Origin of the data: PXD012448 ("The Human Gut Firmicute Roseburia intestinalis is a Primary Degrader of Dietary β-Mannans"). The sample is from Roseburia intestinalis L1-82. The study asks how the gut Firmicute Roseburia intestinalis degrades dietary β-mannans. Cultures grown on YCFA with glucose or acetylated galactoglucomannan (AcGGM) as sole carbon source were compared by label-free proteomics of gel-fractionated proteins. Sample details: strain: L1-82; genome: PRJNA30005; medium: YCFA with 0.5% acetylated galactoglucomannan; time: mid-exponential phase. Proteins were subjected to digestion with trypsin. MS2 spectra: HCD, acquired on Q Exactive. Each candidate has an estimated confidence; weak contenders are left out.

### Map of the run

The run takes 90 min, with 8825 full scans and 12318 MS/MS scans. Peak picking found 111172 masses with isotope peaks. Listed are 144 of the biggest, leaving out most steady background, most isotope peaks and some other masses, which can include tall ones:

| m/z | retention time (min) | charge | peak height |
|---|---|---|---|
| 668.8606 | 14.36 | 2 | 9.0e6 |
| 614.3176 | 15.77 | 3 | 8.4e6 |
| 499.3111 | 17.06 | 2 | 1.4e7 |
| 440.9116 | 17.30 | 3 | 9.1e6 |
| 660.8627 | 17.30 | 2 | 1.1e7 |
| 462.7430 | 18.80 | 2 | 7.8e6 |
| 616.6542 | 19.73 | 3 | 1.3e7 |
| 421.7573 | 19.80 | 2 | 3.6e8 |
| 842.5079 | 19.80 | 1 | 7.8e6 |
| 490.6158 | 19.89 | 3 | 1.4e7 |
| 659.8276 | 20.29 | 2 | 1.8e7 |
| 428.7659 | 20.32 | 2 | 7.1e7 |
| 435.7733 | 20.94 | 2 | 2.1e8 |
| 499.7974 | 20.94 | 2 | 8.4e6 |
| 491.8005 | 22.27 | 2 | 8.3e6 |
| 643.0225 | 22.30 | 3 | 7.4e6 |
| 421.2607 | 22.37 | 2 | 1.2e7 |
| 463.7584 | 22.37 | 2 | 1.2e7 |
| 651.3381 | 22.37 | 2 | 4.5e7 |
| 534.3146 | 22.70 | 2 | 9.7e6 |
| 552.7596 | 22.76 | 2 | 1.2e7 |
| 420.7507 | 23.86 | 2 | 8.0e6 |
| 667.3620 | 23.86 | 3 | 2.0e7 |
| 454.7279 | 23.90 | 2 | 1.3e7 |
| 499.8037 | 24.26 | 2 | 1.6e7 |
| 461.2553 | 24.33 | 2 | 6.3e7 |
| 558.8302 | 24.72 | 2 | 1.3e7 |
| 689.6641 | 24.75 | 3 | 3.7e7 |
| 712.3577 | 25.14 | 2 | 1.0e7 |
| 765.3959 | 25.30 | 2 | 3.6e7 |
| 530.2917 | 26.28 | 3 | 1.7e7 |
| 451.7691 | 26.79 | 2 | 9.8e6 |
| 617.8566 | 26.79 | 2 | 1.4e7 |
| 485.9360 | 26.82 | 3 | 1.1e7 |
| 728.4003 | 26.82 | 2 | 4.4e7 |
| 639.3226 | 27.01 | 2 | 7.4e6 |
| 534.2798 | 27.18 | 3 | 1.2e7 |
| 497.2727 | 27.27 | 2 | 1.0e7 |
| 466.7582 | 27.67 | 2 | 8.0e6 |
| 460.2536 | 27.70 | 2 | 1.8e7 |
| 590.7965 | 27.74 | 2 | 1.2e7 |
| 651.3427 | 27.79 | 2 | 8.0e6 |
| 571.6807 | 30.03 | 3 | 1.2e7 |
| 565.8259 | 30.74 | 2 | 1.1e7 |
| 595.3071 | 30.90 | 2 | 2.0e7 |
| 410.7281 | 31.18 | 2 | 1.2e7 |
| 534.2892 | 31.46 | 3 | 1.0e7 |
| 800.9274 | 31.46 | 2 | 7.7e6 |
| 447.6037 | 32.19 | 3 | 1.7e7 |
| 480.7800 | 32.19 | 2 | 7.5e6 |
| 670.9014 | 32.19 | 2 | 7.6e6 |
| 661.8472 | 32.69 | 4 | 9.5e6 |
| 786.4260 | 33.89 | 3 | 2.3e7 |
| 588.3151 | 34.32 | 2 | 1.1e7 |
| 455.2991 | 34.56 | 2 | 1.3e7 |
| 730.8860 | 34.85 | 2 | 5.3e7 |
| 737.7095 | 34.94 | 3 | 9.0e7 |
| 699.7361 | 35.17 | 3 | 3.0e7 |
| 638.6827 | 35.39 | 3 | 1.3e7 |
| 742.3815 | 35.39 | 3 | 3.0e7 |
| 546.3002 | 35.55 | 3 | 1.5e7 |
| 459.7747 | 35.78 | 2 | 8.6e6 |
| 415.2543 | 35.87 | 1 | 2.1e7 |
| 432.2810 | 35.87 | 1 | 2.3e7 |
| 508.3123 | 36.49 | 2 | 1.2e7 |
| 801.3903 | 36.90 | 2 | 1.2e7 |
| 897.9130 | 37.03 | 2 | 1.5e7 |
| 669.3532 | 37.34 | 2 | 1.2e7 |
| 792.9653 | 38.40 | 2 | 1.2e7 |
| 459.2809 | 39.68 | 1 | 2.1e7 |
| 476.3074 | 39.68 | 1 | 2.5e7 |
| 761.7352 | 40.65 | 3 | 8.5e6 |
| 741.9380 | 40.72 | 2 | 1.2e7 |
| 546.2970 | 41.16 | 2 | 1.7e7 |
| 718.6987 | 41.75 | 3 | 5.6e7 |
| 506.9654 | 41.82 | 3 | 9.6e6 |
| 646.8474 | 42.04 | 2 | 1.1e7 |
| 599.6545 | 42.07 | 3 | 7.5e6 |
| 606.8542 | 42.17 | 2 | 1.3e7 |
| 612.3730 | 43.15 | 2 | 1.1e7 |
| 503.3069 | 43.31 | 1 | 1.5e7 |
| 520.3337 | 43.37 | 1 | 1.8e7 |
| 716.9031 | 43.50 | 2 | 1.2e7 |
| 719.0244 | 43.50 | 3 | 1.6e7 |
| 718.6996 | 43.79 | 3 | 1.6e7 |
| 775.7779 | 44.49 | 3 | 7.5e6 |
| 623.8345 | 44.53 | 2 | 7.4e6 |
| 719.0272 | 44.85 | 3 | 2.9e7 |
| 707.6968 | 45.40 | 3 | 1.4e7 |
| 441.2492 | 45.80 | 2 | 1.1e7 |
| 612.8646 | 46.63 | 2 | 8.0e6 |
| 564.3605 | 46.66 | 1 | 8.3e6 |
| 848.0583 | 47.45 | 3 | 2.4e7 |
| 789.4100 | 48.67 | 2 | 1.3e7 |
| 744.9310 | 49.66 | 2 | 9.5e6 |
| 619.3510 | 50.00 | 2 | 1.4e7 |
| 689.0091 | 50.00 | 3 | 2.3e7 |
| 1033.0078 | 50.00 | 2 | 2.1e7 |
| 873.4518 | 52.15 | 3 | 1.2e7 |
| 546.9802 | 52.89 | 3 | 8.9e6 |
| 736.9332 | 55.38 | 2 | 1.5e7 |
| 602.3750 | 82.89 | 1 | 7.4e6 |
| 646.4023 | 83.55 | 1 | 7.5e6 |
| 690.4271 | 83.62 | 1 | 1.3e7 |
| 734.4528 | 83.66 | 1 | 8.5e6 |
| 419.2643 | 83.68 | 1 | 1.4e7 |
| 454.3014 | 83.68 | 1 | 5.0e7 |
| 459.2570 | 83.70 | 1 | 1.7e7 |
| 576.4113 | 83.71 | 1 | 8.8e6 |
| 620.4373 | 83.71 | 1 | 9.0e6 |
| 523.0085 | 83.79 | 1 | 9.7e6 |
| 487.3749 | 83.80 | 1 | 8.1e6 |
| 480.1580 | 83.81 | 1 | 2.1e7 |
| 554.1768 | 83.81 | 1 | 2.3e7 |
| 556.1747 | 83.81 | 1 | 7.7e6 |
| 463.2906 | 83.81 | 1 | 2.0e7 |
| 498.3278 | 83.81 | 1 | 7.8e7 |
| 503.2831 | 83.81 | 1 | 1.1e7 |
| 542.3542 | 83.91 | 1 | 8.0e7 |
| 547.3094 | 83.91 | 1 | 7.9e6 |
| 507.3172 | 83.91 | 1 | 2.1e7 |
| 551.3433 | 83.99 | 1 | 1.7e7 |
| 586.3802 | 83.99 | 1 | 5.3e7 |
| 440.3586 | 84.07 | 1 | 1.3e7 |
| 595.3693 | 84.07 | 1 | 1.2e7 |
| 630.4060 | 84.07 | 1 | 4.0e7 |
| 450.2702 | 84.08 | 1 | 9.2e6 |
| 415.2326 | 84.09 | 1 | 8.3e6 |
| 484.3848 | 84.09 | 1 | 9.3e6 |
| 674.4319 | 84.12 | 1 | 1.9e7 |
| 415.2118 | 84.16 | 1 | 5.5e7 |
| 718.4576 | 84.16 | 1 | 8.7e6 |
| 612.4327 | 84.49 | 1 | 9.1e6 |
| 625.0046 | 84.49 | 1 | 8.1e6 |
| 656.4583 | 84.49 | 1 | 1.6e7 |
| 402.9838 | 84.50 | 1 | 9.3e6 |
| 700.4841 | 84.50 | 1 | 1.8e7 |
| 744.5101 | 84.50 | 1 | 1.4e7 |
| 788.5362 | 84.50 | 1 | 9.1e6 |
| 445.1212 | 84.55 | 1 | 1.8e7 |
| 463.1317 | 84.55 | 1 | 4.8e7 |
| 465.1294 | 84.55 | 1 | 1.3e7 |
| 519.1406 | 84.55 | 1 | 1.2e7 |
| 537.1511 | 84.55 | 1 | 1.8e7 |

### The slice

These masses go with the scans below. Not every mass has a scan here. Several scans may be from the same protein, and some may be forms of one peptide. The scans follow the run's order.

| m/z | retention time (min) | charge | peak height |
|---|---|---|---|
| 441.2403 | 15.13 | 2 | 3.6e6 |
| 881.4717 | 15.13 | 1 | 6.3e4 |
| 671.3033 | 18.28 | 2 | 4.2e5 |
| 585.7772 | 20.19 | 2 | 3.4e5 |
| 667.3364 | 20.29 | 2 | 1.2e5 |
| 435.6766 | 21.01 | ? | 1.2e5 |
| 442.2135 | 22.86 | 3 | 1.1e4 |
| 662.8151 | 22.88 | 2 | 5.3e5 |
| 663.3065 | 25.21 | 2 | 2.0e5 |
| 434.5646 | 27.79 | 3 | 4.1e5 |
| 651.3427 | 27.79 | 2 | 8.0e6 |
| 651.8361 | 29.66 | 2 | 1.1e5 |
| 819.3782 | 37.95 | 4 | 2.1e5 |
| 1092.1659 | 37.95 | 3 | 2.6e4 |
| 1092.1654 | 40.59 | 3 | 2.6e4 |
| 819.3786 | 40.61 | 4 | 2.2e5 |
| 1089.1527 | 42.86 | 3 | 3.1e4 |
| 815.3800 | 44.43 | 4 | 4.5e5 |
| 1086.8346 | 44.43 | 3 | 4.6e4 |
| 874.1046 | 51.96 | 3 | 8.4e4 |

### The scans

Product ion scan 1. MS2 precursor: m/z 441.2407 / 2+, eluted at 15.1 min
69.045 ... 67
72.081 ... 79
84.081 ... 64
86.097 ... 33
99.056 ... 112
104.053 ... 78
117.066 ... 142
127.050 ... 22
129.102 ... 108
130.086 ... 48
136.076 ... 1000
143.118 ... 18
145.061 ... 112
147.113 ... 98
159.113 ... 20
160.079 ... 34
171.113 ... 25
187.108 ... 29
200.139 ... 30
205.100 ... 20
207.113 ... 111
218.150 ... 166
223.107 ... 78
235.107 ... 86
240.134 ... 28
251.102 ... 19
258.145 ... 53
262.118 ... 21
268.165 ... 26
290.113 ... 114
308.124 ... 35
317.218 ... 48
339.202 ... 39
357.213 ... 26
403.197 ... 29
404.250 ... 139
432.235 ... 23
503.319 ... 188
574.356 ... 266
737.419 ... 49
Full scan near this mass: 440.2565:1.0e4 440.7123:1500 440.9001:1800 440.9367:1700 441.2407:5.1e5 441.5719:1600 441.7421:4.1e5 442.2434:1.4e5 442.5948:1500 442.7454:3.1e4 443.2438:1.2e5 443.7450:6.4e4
Match: GSYAVSVAK 99%
Protein: short-chain-enoyl-CoA hydratase (crt, C7G753)
Assignments: 72.081 imm V, 84.081 imm K-NH3, 117.066 a2, 127.050 b2-H2O, 129.102 y1-H2O, 130.086 y1-NH3, 136.076 imm Y, 143.118 int. AV-CO, 145.061 b2, 147.113 y1, 159.113 int. VS-CO, 171.113 int. AV, 187.108 int. VS, 200.139 y2-H2O, 207.113 int. YA-CO, 218.150 y2, 223.107 int. SY-CO, 235.107 int. YA, 240.134 int. AVS-H2O, 251.102 int. SY, 258.145 int. AVS, 290.113 b3-H2O, 308.124 b3, 317.218 y3, 357.213 int. AVSV, 404.250 y4, 432.235 p-H2O++, 503.319 y5, 574.356 y6, 737.419 y7

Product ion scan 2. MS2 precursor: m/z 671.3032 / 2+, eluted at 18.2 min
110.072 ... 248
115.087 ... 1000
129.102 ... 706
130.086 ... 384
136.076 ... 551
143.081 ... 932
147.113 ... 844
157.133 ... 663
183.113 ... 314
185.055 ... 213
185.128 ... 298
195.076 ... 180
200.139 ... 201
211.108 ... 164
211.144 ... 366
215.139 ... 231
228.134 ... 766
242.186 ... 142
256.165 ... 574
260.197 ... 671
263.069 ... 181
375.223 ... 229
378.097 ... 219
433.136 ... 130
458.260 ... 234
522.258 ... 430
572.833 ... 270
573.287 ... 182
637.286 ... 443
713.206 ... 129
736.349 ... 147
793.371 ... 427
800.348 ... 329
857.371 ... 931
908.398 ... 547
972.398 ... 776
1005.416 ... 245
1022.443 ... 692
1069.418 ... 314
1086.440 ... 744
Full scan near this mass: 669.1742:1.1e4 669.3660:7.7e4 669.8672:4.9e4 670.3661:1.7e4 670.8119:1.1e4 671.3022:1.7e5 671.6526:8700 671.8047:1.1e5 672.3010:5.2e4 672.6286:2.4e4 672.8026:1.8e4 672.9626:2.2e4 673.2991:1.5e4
Match: AAINN[Deamidated]GYDM[Oxidation]DIK 99%
Protein: short-chain-enoyl-CoA hydratase (crt, C7G753)
Assignments: 115.087 a2, 129.102 y1-H2O, 130.086 y1-NH3, 136.076 imm Y, 143.081 b2, 147.113 y1, 157.133 int. AI-CO, 185.128 int. AI, 200.139 int. IN-CO, 228.134 int. IN, 242.186 y2-H2O, 256.165 b3, 260.197 y2, 263.069 int. DM[Oxidation], 375.223 y3, 378.097 int. DM[Oxidation]D, 458.260 y4-CH4SO, 522.258 y4, 573.287 y5-CH4SO, 637.286 y5, 736.349 y6-CH4SO, 793.371 y7-CH4SO, 800.348 y6, 857.371 y7, 908.398 y8-CH4SO, 972.398 y8, 1022.443 y9-CH4SO, 1069.418 y9-NH3, 1086.440 y9

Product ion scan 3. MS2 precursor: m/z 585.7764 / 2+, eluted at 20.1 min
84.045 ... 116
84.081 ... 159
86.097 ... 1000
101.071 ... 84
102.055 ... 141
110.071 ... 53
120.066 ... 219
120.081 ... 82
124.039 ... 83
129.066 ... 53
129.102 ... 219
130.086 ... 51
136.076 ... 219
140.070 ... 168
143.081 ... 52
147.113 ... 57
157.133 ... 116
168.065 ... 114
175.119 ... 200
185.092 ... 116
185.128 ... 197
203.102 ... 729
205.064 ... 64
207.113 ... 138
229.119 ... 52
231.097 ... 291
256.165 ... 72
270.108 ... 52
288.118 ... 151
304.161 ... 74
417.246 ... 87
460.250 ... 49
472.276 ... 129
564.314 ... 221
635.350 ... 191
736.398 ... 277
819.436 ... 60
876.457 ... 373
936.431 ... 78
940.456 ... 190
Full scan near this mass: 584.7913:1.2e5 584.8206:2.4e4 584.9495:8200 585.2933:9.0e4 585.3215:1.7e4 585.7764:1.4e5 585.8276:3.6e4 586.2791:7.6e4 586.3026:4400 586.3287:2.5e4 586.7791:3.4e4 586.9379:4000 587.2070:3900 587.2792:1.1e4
Match: TEGM[Oxidation]TAFLER 99%
Protein: short-chain-enoyl-CoA hydratase (crt, C7G753)
Assignments: 84.045 imm E-H2O, 86.097 imm L/I, 102.055 imm E, 120.081 imm F, 175.119 y1, 203.102 a2, 205.064 int. GM[Oxidation], 231.097 b2, 270.108 b3-H2O, 288.118 b3, 304.161 y2, 417.246 y3, 564.314 y4, 635.350 y5, 736.398 y6, 819.436 y7-CH4SO, 876.457 y8-CH4SO, 940.456 y8

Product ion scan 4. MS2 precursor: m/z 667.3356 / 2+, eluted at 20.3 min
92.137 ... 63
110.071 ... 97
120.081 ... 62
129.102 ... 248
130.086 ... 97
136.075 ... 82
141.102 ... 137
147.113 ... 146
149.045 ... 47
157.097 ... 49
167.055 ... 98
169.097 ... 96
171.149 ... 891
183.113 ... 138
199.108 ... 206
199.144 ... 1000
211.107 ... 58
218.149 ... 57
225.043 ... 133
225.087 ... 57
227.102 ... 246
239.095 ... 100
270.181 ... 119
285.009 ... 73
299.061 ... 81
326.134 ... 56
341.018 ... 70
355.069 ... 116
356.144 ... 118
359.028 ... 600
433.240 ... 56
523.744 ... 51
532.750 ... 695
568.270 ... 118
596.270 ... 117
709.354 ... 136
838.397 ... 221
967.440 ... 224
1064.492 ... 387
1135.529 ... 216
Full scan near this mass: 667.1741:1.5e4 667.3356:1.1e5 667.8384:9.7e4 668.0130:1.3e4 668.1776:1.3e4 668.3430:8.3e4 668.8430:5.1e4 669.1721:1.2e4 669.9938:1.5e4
Match: VVAPEELM[Dioxidation]NTAK 90%
Protein: short-chain-enoyl-CoA hydratase (crt, C7G753)
Assignments: 129.102 y1-H2O, 130.086 y1-NH3, 141.102 int. AP-CO, 147.113 y1, 169.097 int. AP, 171.149 a2, 199.108 int. PE-CO, 199.144 b2, 218.149 y2, 227.102 int. PE, 270.181 b3, 356.144 int. PEE, 433.240 y4, 523.744 y9-H2O++, 532.750 y9++, 568.270 y10++, 596.270 y5, 709.354 y6, 838.397 y7, 967.440 y8, 1064.492 y9, 1135.529 y10

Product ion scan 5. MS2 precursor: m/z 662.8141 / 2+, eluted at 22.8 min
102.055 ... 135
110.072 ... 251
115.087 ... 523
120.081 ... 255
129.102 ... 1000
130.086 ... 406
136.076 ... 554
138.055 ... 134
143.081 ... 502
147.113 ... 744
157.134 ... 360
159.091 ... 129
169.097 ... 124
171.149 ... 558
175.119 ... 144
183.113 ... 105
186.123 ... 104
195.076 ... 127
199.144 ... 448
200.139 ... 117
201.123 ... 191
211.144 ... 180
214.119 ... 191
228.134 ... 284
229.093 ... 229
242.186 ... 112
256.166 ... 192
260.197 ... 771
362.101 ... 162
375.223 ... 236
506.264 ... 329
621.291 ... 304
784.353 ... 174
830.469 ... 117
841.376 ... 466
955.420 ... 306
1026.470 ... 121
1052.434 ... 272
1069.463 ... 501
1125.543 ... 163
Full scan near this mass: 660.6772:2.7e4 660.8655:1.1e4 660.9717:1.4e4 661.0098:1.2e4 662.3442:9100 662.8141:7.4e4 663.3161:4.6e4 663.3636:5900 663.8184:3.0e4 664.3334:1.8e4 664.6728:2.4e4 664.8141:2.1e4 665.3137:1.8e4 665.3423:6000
Relative to scan 2, this peptide measures about 16.98 Da lighter. Recurring here: that scan's b2, b3, y1, y2 and y3. Moved by the same mass: scan 2's y8 to 955.420, y9 to 1069.463.
Match: AAINNGYDMDIK 99%
Protein: short-chain-enoyl-CoA hydratase (crt, C7G753)
Assignments: 115.087 a2, 129.102 y1-H2O, 130.086 y1-NH3, 136.076 imm Y, 143.081 b2, 147.113 y1, 200.139 int. IN-CO, 228.134 int. IN, 229.093 int. NN, 242.186 y2-H2O, 256.166 b3, 260.197 y2, 362.101 int. DMD, 375.223 y3, 506.264 y4, 621.291 y5, 784.353 y6, 841.376 y7, 955.420 y8, 1052.434 y9-NH3, 1069.463 y9

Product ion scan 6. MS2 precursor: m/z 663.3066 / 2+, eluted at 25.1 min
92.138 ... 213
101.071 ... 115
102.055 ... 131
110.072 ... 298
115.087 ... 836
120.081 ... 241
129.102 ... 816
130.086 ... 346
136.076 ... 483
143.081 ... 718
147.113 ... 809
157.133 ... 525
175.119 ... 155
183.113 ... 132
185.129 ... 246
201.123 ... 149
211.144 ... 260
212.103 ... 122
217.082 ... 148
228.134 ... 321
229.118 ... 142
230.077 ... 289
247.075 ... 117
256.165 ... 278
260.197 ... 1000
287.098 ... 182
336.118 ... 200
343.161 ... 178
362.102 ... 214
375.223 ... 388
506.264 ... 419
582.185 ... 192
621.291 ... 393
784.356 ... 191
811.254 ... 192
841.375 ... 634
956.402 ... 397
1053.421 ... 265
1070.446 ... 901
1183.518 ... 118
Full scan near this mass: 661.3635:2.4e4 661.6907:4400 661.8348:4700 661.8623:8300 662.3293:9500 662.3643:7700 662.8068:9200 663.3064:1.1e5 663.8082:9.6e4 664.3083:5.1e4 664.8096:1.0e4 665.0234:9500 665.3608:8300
Against scan 5, the neutral mass is about 0.98 Da heavier. Shared peaks include scan 5's b3, y1, y2, y3, y4, y5, y6 and y7. Moved by the same mass: that scan's y8 to 956.402, y9 to 1070.446.
Match: AAINN[Deamidated]GYDMDIK 99%
Protein: short-chain-enoyl-CoA hydratase (crt, C7G753)
Assignments: 115.087 a2, 129.102 y1-H2O, 130.086 y1-NH3, 136.076 imm Y, 143.081 b2, 147.113 y1, 157.133 int. AI-CO, 185.129 int. AI, 201.123 int. DI-CO, 228.134 int. IN, 229.118 int. DI, 230.077 int. NN[Deamidated], 247.075 int. DM, 256.165 b3, 260.197 y2, 287.098 int. NN[Deamidated]G, 336.118 int. N[Deamidated]GY, 343.161 int. INN[Deamidated], 362.102 int. DMD, 375.223 y3, 506.264 y4, 621.291 y5, 784.356 y6, 841.375 y7, 956.402 y8, 1053.421 y9-NH3, 1070.446 y9, 1183.518 y10

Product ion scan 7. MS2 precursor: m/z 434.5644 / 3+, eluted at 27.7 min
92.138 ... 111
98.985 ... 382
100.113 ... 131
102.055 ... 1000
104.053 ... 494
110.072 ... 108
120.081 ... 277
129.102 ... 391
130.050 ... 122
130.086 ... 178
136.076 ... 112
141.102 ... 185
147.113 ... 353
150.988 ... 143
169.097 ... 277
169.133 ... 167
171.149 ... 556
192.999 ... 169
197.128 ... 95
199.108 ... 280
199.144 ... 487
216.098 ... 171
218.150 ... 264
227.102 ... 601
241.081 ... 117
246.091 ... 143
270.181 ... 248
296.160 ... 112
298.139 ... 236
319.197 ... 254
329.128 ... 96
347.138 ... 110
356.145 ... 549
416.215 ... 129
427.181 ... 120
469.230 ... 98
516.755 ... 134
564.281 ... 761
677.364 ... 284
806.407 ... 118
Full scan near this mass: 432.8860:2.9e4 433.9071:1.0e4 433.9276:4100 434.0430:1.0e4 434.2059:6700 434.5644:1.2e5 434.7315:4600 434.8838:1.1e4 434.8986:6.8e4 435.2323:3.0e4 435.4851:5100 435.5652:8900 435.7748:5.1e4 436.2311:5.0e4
Relative to scan 4, this peptide measures about 31.99 Da lighter. Shared peaks include scan 4's b2, b3, y1 and y2. Shifted by that mass, divided by the ion's charge: that scan's y5 to 564.281, y6 to 677.364, y7 to 806.407, y9++ to 516.755.
Match: VVAPEELMNTAK 99%
Protein: short-chain-enoyl-CoA hydratase (crt, C7G753)
Assignments: 102.055 imm E, 104.053 imm M, 129.102 y1-H2O, 130.086 y1-NH3, 141.102 int. AP-CO, 147.113 y1, 169.097 int. AP, 171.149 a2, 199.108 int. PE-CO, 199.144 b2, 216.098 int. NT, 218.150 y2, 227.102 int. PE, 246.091 int. MN, 270.181 b3, 298.139 int. APE, 319.197 y3, 329.128 int. MNT-H2O, 347.138 int. MNT, 356.145 int. PEE, 416.215 y4-NH3, 427.181 int. APEE, 469.230 int. PEEL, 516.755 y9++, 564.281 y5, 677.364 y6, 806.407 y7

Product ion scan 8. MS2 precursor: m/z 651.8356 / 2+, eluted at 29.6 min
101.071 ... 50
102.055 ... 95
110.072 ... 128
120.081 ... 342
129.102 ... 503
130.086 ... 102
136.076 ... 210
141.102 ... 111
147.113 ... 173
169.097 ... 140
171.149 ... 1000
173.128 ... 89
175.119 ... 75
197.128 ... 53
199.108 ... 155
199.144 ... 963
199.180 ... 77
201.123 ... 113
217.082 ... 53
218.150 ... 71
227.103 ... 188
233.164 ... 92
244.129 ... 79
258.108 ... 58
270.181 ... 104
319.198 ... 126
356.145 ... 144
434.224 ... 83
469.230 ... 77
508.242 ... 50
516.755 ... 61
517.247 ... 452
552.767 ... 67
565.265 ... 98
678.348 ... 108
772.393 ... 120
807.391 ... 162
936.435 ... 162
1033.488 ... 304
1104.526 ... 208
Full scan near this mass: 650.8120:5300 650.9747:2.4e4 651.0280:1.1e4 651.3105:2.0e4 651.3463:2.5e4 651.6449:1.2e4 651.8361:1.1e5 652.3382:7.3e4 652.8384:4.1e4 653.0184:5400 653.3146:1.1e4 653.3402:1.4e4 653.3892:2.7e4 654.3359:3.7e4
Compared with scan 7, this peptide measures about 0.99 Da heavier. Shared peaks include scan 7's b2, b3, y1, y2 and y3. Moved by the same mass, divided by the ion's charge: that scan's y5 to 565.265, y6 to 678.348, y7 to 807.391, y9++ to 517.247.
Match: VVAPEELMN[Deamidated]TAK 99%
Protein: short-chain-enoyl-CoA hydratase (crt, C7G753)
Assignments: 102.055 imm E, 129.102 y1-H2O, 130.086 y1-NH3, 141.102 int. AP-CO, 147.113 y1, 169.097 int. AP, 171.149 a2, 199.108 int. PE-CO, 199.144 b2, 201.123 y2-NH3, 217.082 int. N[Deamidated]T, 218.150 y2, 227.103 int. PE, 270.181 b3, 319.198 y3, 356.145 int. PEE, 434.224 y4, 469.230 int. PEEL, 508.242 y9-H2O++, 517.247 y9++, 552.767 y10++, 565.265 y5, 678.348 y6, 807.391 y7, 936.435 y8, 1033.488 y9, 1104.526 y10

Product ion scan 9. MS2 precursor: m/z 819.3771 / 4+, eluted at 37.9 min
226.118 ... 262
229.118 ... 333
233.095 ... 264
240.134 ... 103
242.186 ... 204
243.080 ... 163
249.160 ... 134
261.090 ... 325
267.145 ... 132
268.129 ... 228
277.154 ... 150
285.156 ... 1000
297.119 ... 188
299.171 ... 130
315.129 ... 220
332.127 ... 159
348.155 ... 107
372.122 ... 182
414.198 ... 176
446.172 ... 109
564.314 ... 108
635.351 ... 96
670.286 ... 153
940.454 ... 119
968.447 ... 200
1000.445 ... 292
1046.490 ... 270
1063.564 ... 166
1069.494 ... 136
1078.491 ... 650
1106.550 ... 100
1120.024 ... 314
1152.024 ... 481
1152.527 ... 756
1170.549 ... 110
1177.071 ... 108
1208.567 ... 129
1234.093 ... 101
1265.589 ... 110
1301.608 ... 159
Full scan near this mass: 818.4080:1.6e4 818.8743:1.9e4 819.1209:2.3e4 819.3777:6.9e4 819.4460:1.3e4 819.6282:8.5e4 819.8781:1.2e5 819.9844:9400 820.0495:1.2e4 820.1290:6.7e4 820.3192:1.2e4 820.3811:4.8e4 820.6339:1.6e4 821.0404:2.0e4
Compared with scan 3, the neutral mass is about 2103.94 Da heavier. Shared peaks include scan 3's y4, y5 and y8.
Match: NAVEMEANLFGVTC[Carbamidomethyl]STHDKTEGM[Oxidation]TAFLER 90%
Protein: short-chain-enoyl-CoA hydratase (crt, C7G753)
Assignments: 229.118 int. VE, 233.095 int. EM-CO, 243.080 int. EM-H2O, 261.090 int. EM, 267.145 b3-H2O, 268.129 b3-NH3, 285.156 b3, 297.119 int. EAN-H2O, 299.171 int. ANL, 315.129 int. EAN, 332.127 int. MEA, 414.198 b4, 446.172 int. MEAN, 564.314 y4, 635.351 y5, 940.454 y8, 968.447 y17-CH4SO++, 1000.445 y17++, 1046.490 y19-CH4SO++, 1069.494 y9, 1078.491 y19++, 1106.550 y10-CH4SO, 1120.024 y20-CH4SO++, 1152.024 y20++, 1152.527 y10-H2O, 1170.549 y10, 1208.567 y21++, 1265.589 y22++

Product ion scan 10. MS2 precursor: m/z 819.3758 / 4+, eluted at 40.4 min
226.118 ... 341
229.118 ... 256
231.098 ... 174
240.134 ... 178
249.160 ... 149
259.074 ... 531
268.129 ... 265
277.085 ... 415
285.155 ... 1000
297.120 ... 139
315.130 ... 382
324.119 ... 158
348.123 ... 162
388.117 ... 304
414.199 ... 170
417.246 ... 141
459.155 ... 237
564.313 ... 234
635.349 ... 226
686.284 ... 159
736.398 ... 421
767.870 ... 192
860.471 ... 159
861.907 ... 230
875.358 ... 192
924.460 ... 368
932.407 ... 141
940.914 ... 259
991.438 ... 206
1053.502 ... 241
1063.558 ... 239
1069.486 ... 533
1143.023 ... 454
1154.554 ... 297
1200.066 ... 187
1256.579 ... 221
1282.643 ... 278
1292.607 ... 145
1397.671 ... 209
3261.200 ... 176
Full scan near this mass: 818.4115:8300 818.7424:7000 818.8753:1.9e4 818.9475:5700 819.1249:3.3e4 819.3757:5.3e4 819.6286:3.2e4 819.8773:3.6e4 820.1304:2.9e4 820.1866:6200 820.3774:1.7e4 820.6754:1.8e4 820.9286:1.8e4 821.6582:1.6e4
Same precursor as scan 9, but 2 min later. A modification may sit on another residue here, which would move the fragments between the two sites. The peaks in common include scan 9's b3, b4, y4 and y5.
Match: NAVEM[Oxidation]EANLFGVTC[Carbamidomethyl]STHDKTEGMTAFLER 99%
Protein: short-chain-enoyl-CoA hydratase (crt, C7G753)
Assignments: 229.118 int. VE, 231.098 int. TE, 259.074 int. EM[Oxidation]-H2O, 268.129 b3-NH3, 277.085 int. EM[Oxidation], 285.155 b3, 297.120 int. EAN-H2O, 315.130 int. EAN, 348.123 int. M[Oxidation]EA, 414.199 b4, 417.246 y3, 564.313 y4, 635.349 y5, 736.398 y6, 767.870 y13++, 861.907 y15++, 875.358 b8, 924.460 y8, 1053.502 y9, 1154.554 y10, 1282.643 y11, 1397.671 y12

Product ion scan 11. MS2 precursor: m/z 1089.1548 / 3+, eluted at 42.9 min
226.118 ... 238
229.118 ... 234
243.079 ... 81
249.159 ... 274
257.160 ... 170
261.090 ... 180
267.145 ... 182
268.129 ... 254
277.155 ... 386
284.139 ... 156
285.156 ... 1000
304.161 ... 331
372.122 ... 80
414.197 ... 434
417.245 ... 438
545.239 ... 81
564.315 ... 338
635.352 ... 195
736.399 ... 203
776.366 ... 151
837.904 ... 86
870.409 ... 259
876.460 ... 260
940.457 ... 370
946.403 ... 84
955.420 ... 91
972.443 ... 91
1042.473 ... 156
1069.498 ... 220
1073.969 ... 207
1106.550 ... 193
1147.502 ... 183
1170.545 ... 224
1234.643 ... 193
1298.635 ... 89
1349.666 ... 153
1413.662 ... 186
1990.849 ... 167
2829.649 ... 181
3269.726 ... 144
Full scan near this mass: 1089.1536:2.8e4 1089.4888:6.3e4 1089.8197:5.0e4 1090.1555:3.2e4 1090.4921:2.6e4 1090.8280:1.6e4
Against scan 10, this peptide measures about 9.03 Da lighter. Recurring here: scan 10's b3, b4, y3, y4, y5 and y6.
Match: NAVEMEANLFGVTC[Trioxidation]STHDKTEGM[Oxidation]TAFLER 80%
Protein: short-chain-enoyl-CoA hydratase (crt, C7G753), if the peptide is right
Assignments: 229.118 int. VE, 243.079 int. EM-H2O, 257.160 a3, 261.090 int. EM, 267.145 b3-H2O, 268.129 b3-NH3, 285.156 b3, 304.161 y2, 414.197 b4, 417.245 y3, 545.239 b5, 564.315 y4, 635.352 y5, 736.399 y6, 876.460 y8-CH4SO, 940.457 y8, 955.420 b9-NH3, 972.443 b9, 1069.498 y9, 1073.969 y19++, 1106.550 y10-CH4SO, 1147.502 y20++, 1170.545 y10, 1234.643 y11-CH4SO, 1298.635 y11, 1349.666 y12-CH4SO, 1413.662 y12, 1990.849 y17

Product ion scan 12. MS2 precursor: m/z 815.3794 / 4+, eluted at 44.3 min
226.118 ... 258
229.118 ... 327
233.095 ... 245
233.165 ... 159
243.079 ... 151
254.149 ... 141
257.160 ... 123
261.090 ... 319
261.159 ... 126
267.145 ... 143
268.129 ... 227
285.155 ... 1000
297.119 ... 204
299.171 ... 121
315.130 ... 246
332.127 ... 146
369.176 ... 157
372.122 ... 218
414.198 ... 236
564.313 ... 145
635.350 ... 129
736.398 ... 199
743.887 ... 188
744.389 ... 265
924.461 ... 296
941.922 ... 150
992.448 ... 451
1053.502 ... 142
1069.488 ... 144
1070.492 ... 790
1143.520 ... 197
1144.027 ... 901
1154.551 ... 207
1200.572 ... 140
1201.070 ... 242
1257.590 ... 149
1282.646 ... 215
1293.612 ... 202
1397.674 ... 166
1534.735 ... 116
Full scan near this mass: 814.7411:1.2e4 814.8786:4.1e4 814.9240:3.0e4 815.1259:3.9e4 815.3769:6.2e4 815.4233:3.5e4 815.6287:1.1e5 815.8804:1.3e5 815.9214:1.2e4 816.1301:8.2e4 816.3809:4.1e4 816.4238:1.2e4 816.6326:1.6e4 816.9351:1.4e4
Relative to scan 10, this peptide measures about 15.99 Da lighter. Recurring here: that scan's y4, y5, y6, y8, y9, y10, y11 and y12.
Match: NAVEMEANLFGVTC[Carbamidomethyl]STHDKTEGMTAFLER 99%
Protein: short-chain-enoyl-CoA hydratase (crt, C7G753)
Assignments: 229.118 int. VE, 233.095 int. MT, 233.165 int. LF-CO, 243.079 int. EM-H2O, 257.160 a3, 261.090 int. EM, 261.159 int. LF, 267.145 b3-H2O, 268.129 b3-NH3, 285.155 b3, 297.119 int. EAN-H2O, 299.171 int. ANL, 315.130 int. EAN, 332.127 int. MEA, 414.198 b4, 564.313 y4, 635.350 y5, 736.398 y6, 924.461 y8, 941.922 y16++, 992.448 y17++, 1053.502 y9, 1070.492 y19++, 1144.027 y20++, 1154.551 y10, 1200.572 y21++, 1201.070 y21++ 13C, 1257.590 y22++, 1282.646 y11, 1397.674 y12, 1534.735 y13

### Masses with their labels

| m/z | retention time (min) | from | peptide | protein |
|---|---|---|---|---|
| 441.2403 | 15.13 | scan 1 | GSYAVSVAK | crt |
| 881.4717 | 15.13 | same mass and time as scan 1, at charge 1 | GSYAVSVAK | crt |
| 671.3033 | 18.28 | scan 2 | AAINN[Deamidated]GYDM[Oxidation]DIK | crt |
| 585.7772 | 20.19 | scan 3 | TEGM[Oxidation]TAFLER | crt |
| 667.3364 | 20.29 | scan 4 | VVAPEELM[Dioxidation]NTAK | crt |
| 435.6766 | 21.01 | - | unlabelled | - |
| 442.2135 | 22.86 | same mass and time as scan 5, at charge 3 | AAINNGYDMDIK | crt |
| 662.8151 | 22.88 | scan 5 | AAINNGYDMDIK | crt |
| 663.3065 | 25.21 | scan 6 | AAINN[Deamidated]GYDMDIK | crt |
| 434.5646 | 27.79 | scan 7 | VVAPEELMNTAK | crt |
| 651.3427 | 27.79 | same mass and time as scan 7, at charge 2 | VVAPEELMNTAK | crt |
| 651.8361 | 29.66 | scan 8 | VVAPEELMN[Deamidated]TAK | crt |
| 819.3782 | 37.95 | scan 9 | NAVEMEANLFGVTC[Carbamidomethyl]STHDKTEGM[Oxidation]TAFLER | crt |
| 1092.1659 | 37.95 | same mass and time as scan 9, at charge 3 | NAVEMEANLFGVTC[Carbamidomethyl]STHDKTEGM[Oxidation]TAFLER | crt |
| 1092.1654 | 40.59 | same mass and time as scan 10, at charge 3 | NAVEM[Oxidation]EANLFGVTC[Carbamidomethyl]STHDKTEGMTAFLER | crt |
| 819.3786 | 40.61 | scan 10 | NAVEM[Oxidation]EANLFGVTC[Carbamidomethyl]STHDKTEGMTAFLER | crt |
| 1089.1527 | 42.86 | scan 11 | NAVEMEANLFGVTC[Trioxidation]STHDKTEGM[Oxidation]TAFLER (uncertain) | crt, if the peptide is right |
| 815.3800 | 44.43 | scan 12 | NAVEMEANLFGVTC[Carbamidomethyl]STHDKTEGMTAFLER | crt |
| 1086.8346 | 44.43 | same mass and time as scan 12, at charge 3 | NAVEMEANLFGVTC[Carbamidomethyl]STHDKTEGMTAFLER | crt |
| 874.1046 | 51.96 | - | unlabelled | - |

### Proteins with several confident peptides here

- Scans 1, 2, 3, 4, 5, 6, 7, 8, 9, 10 and 12: 5 peptides of short-chain-enoyl-CoA hydratase (crt, C7G753). These scans cover residues 189-200 and 210-259 of its 267 residues. Scan 11 may belong here too.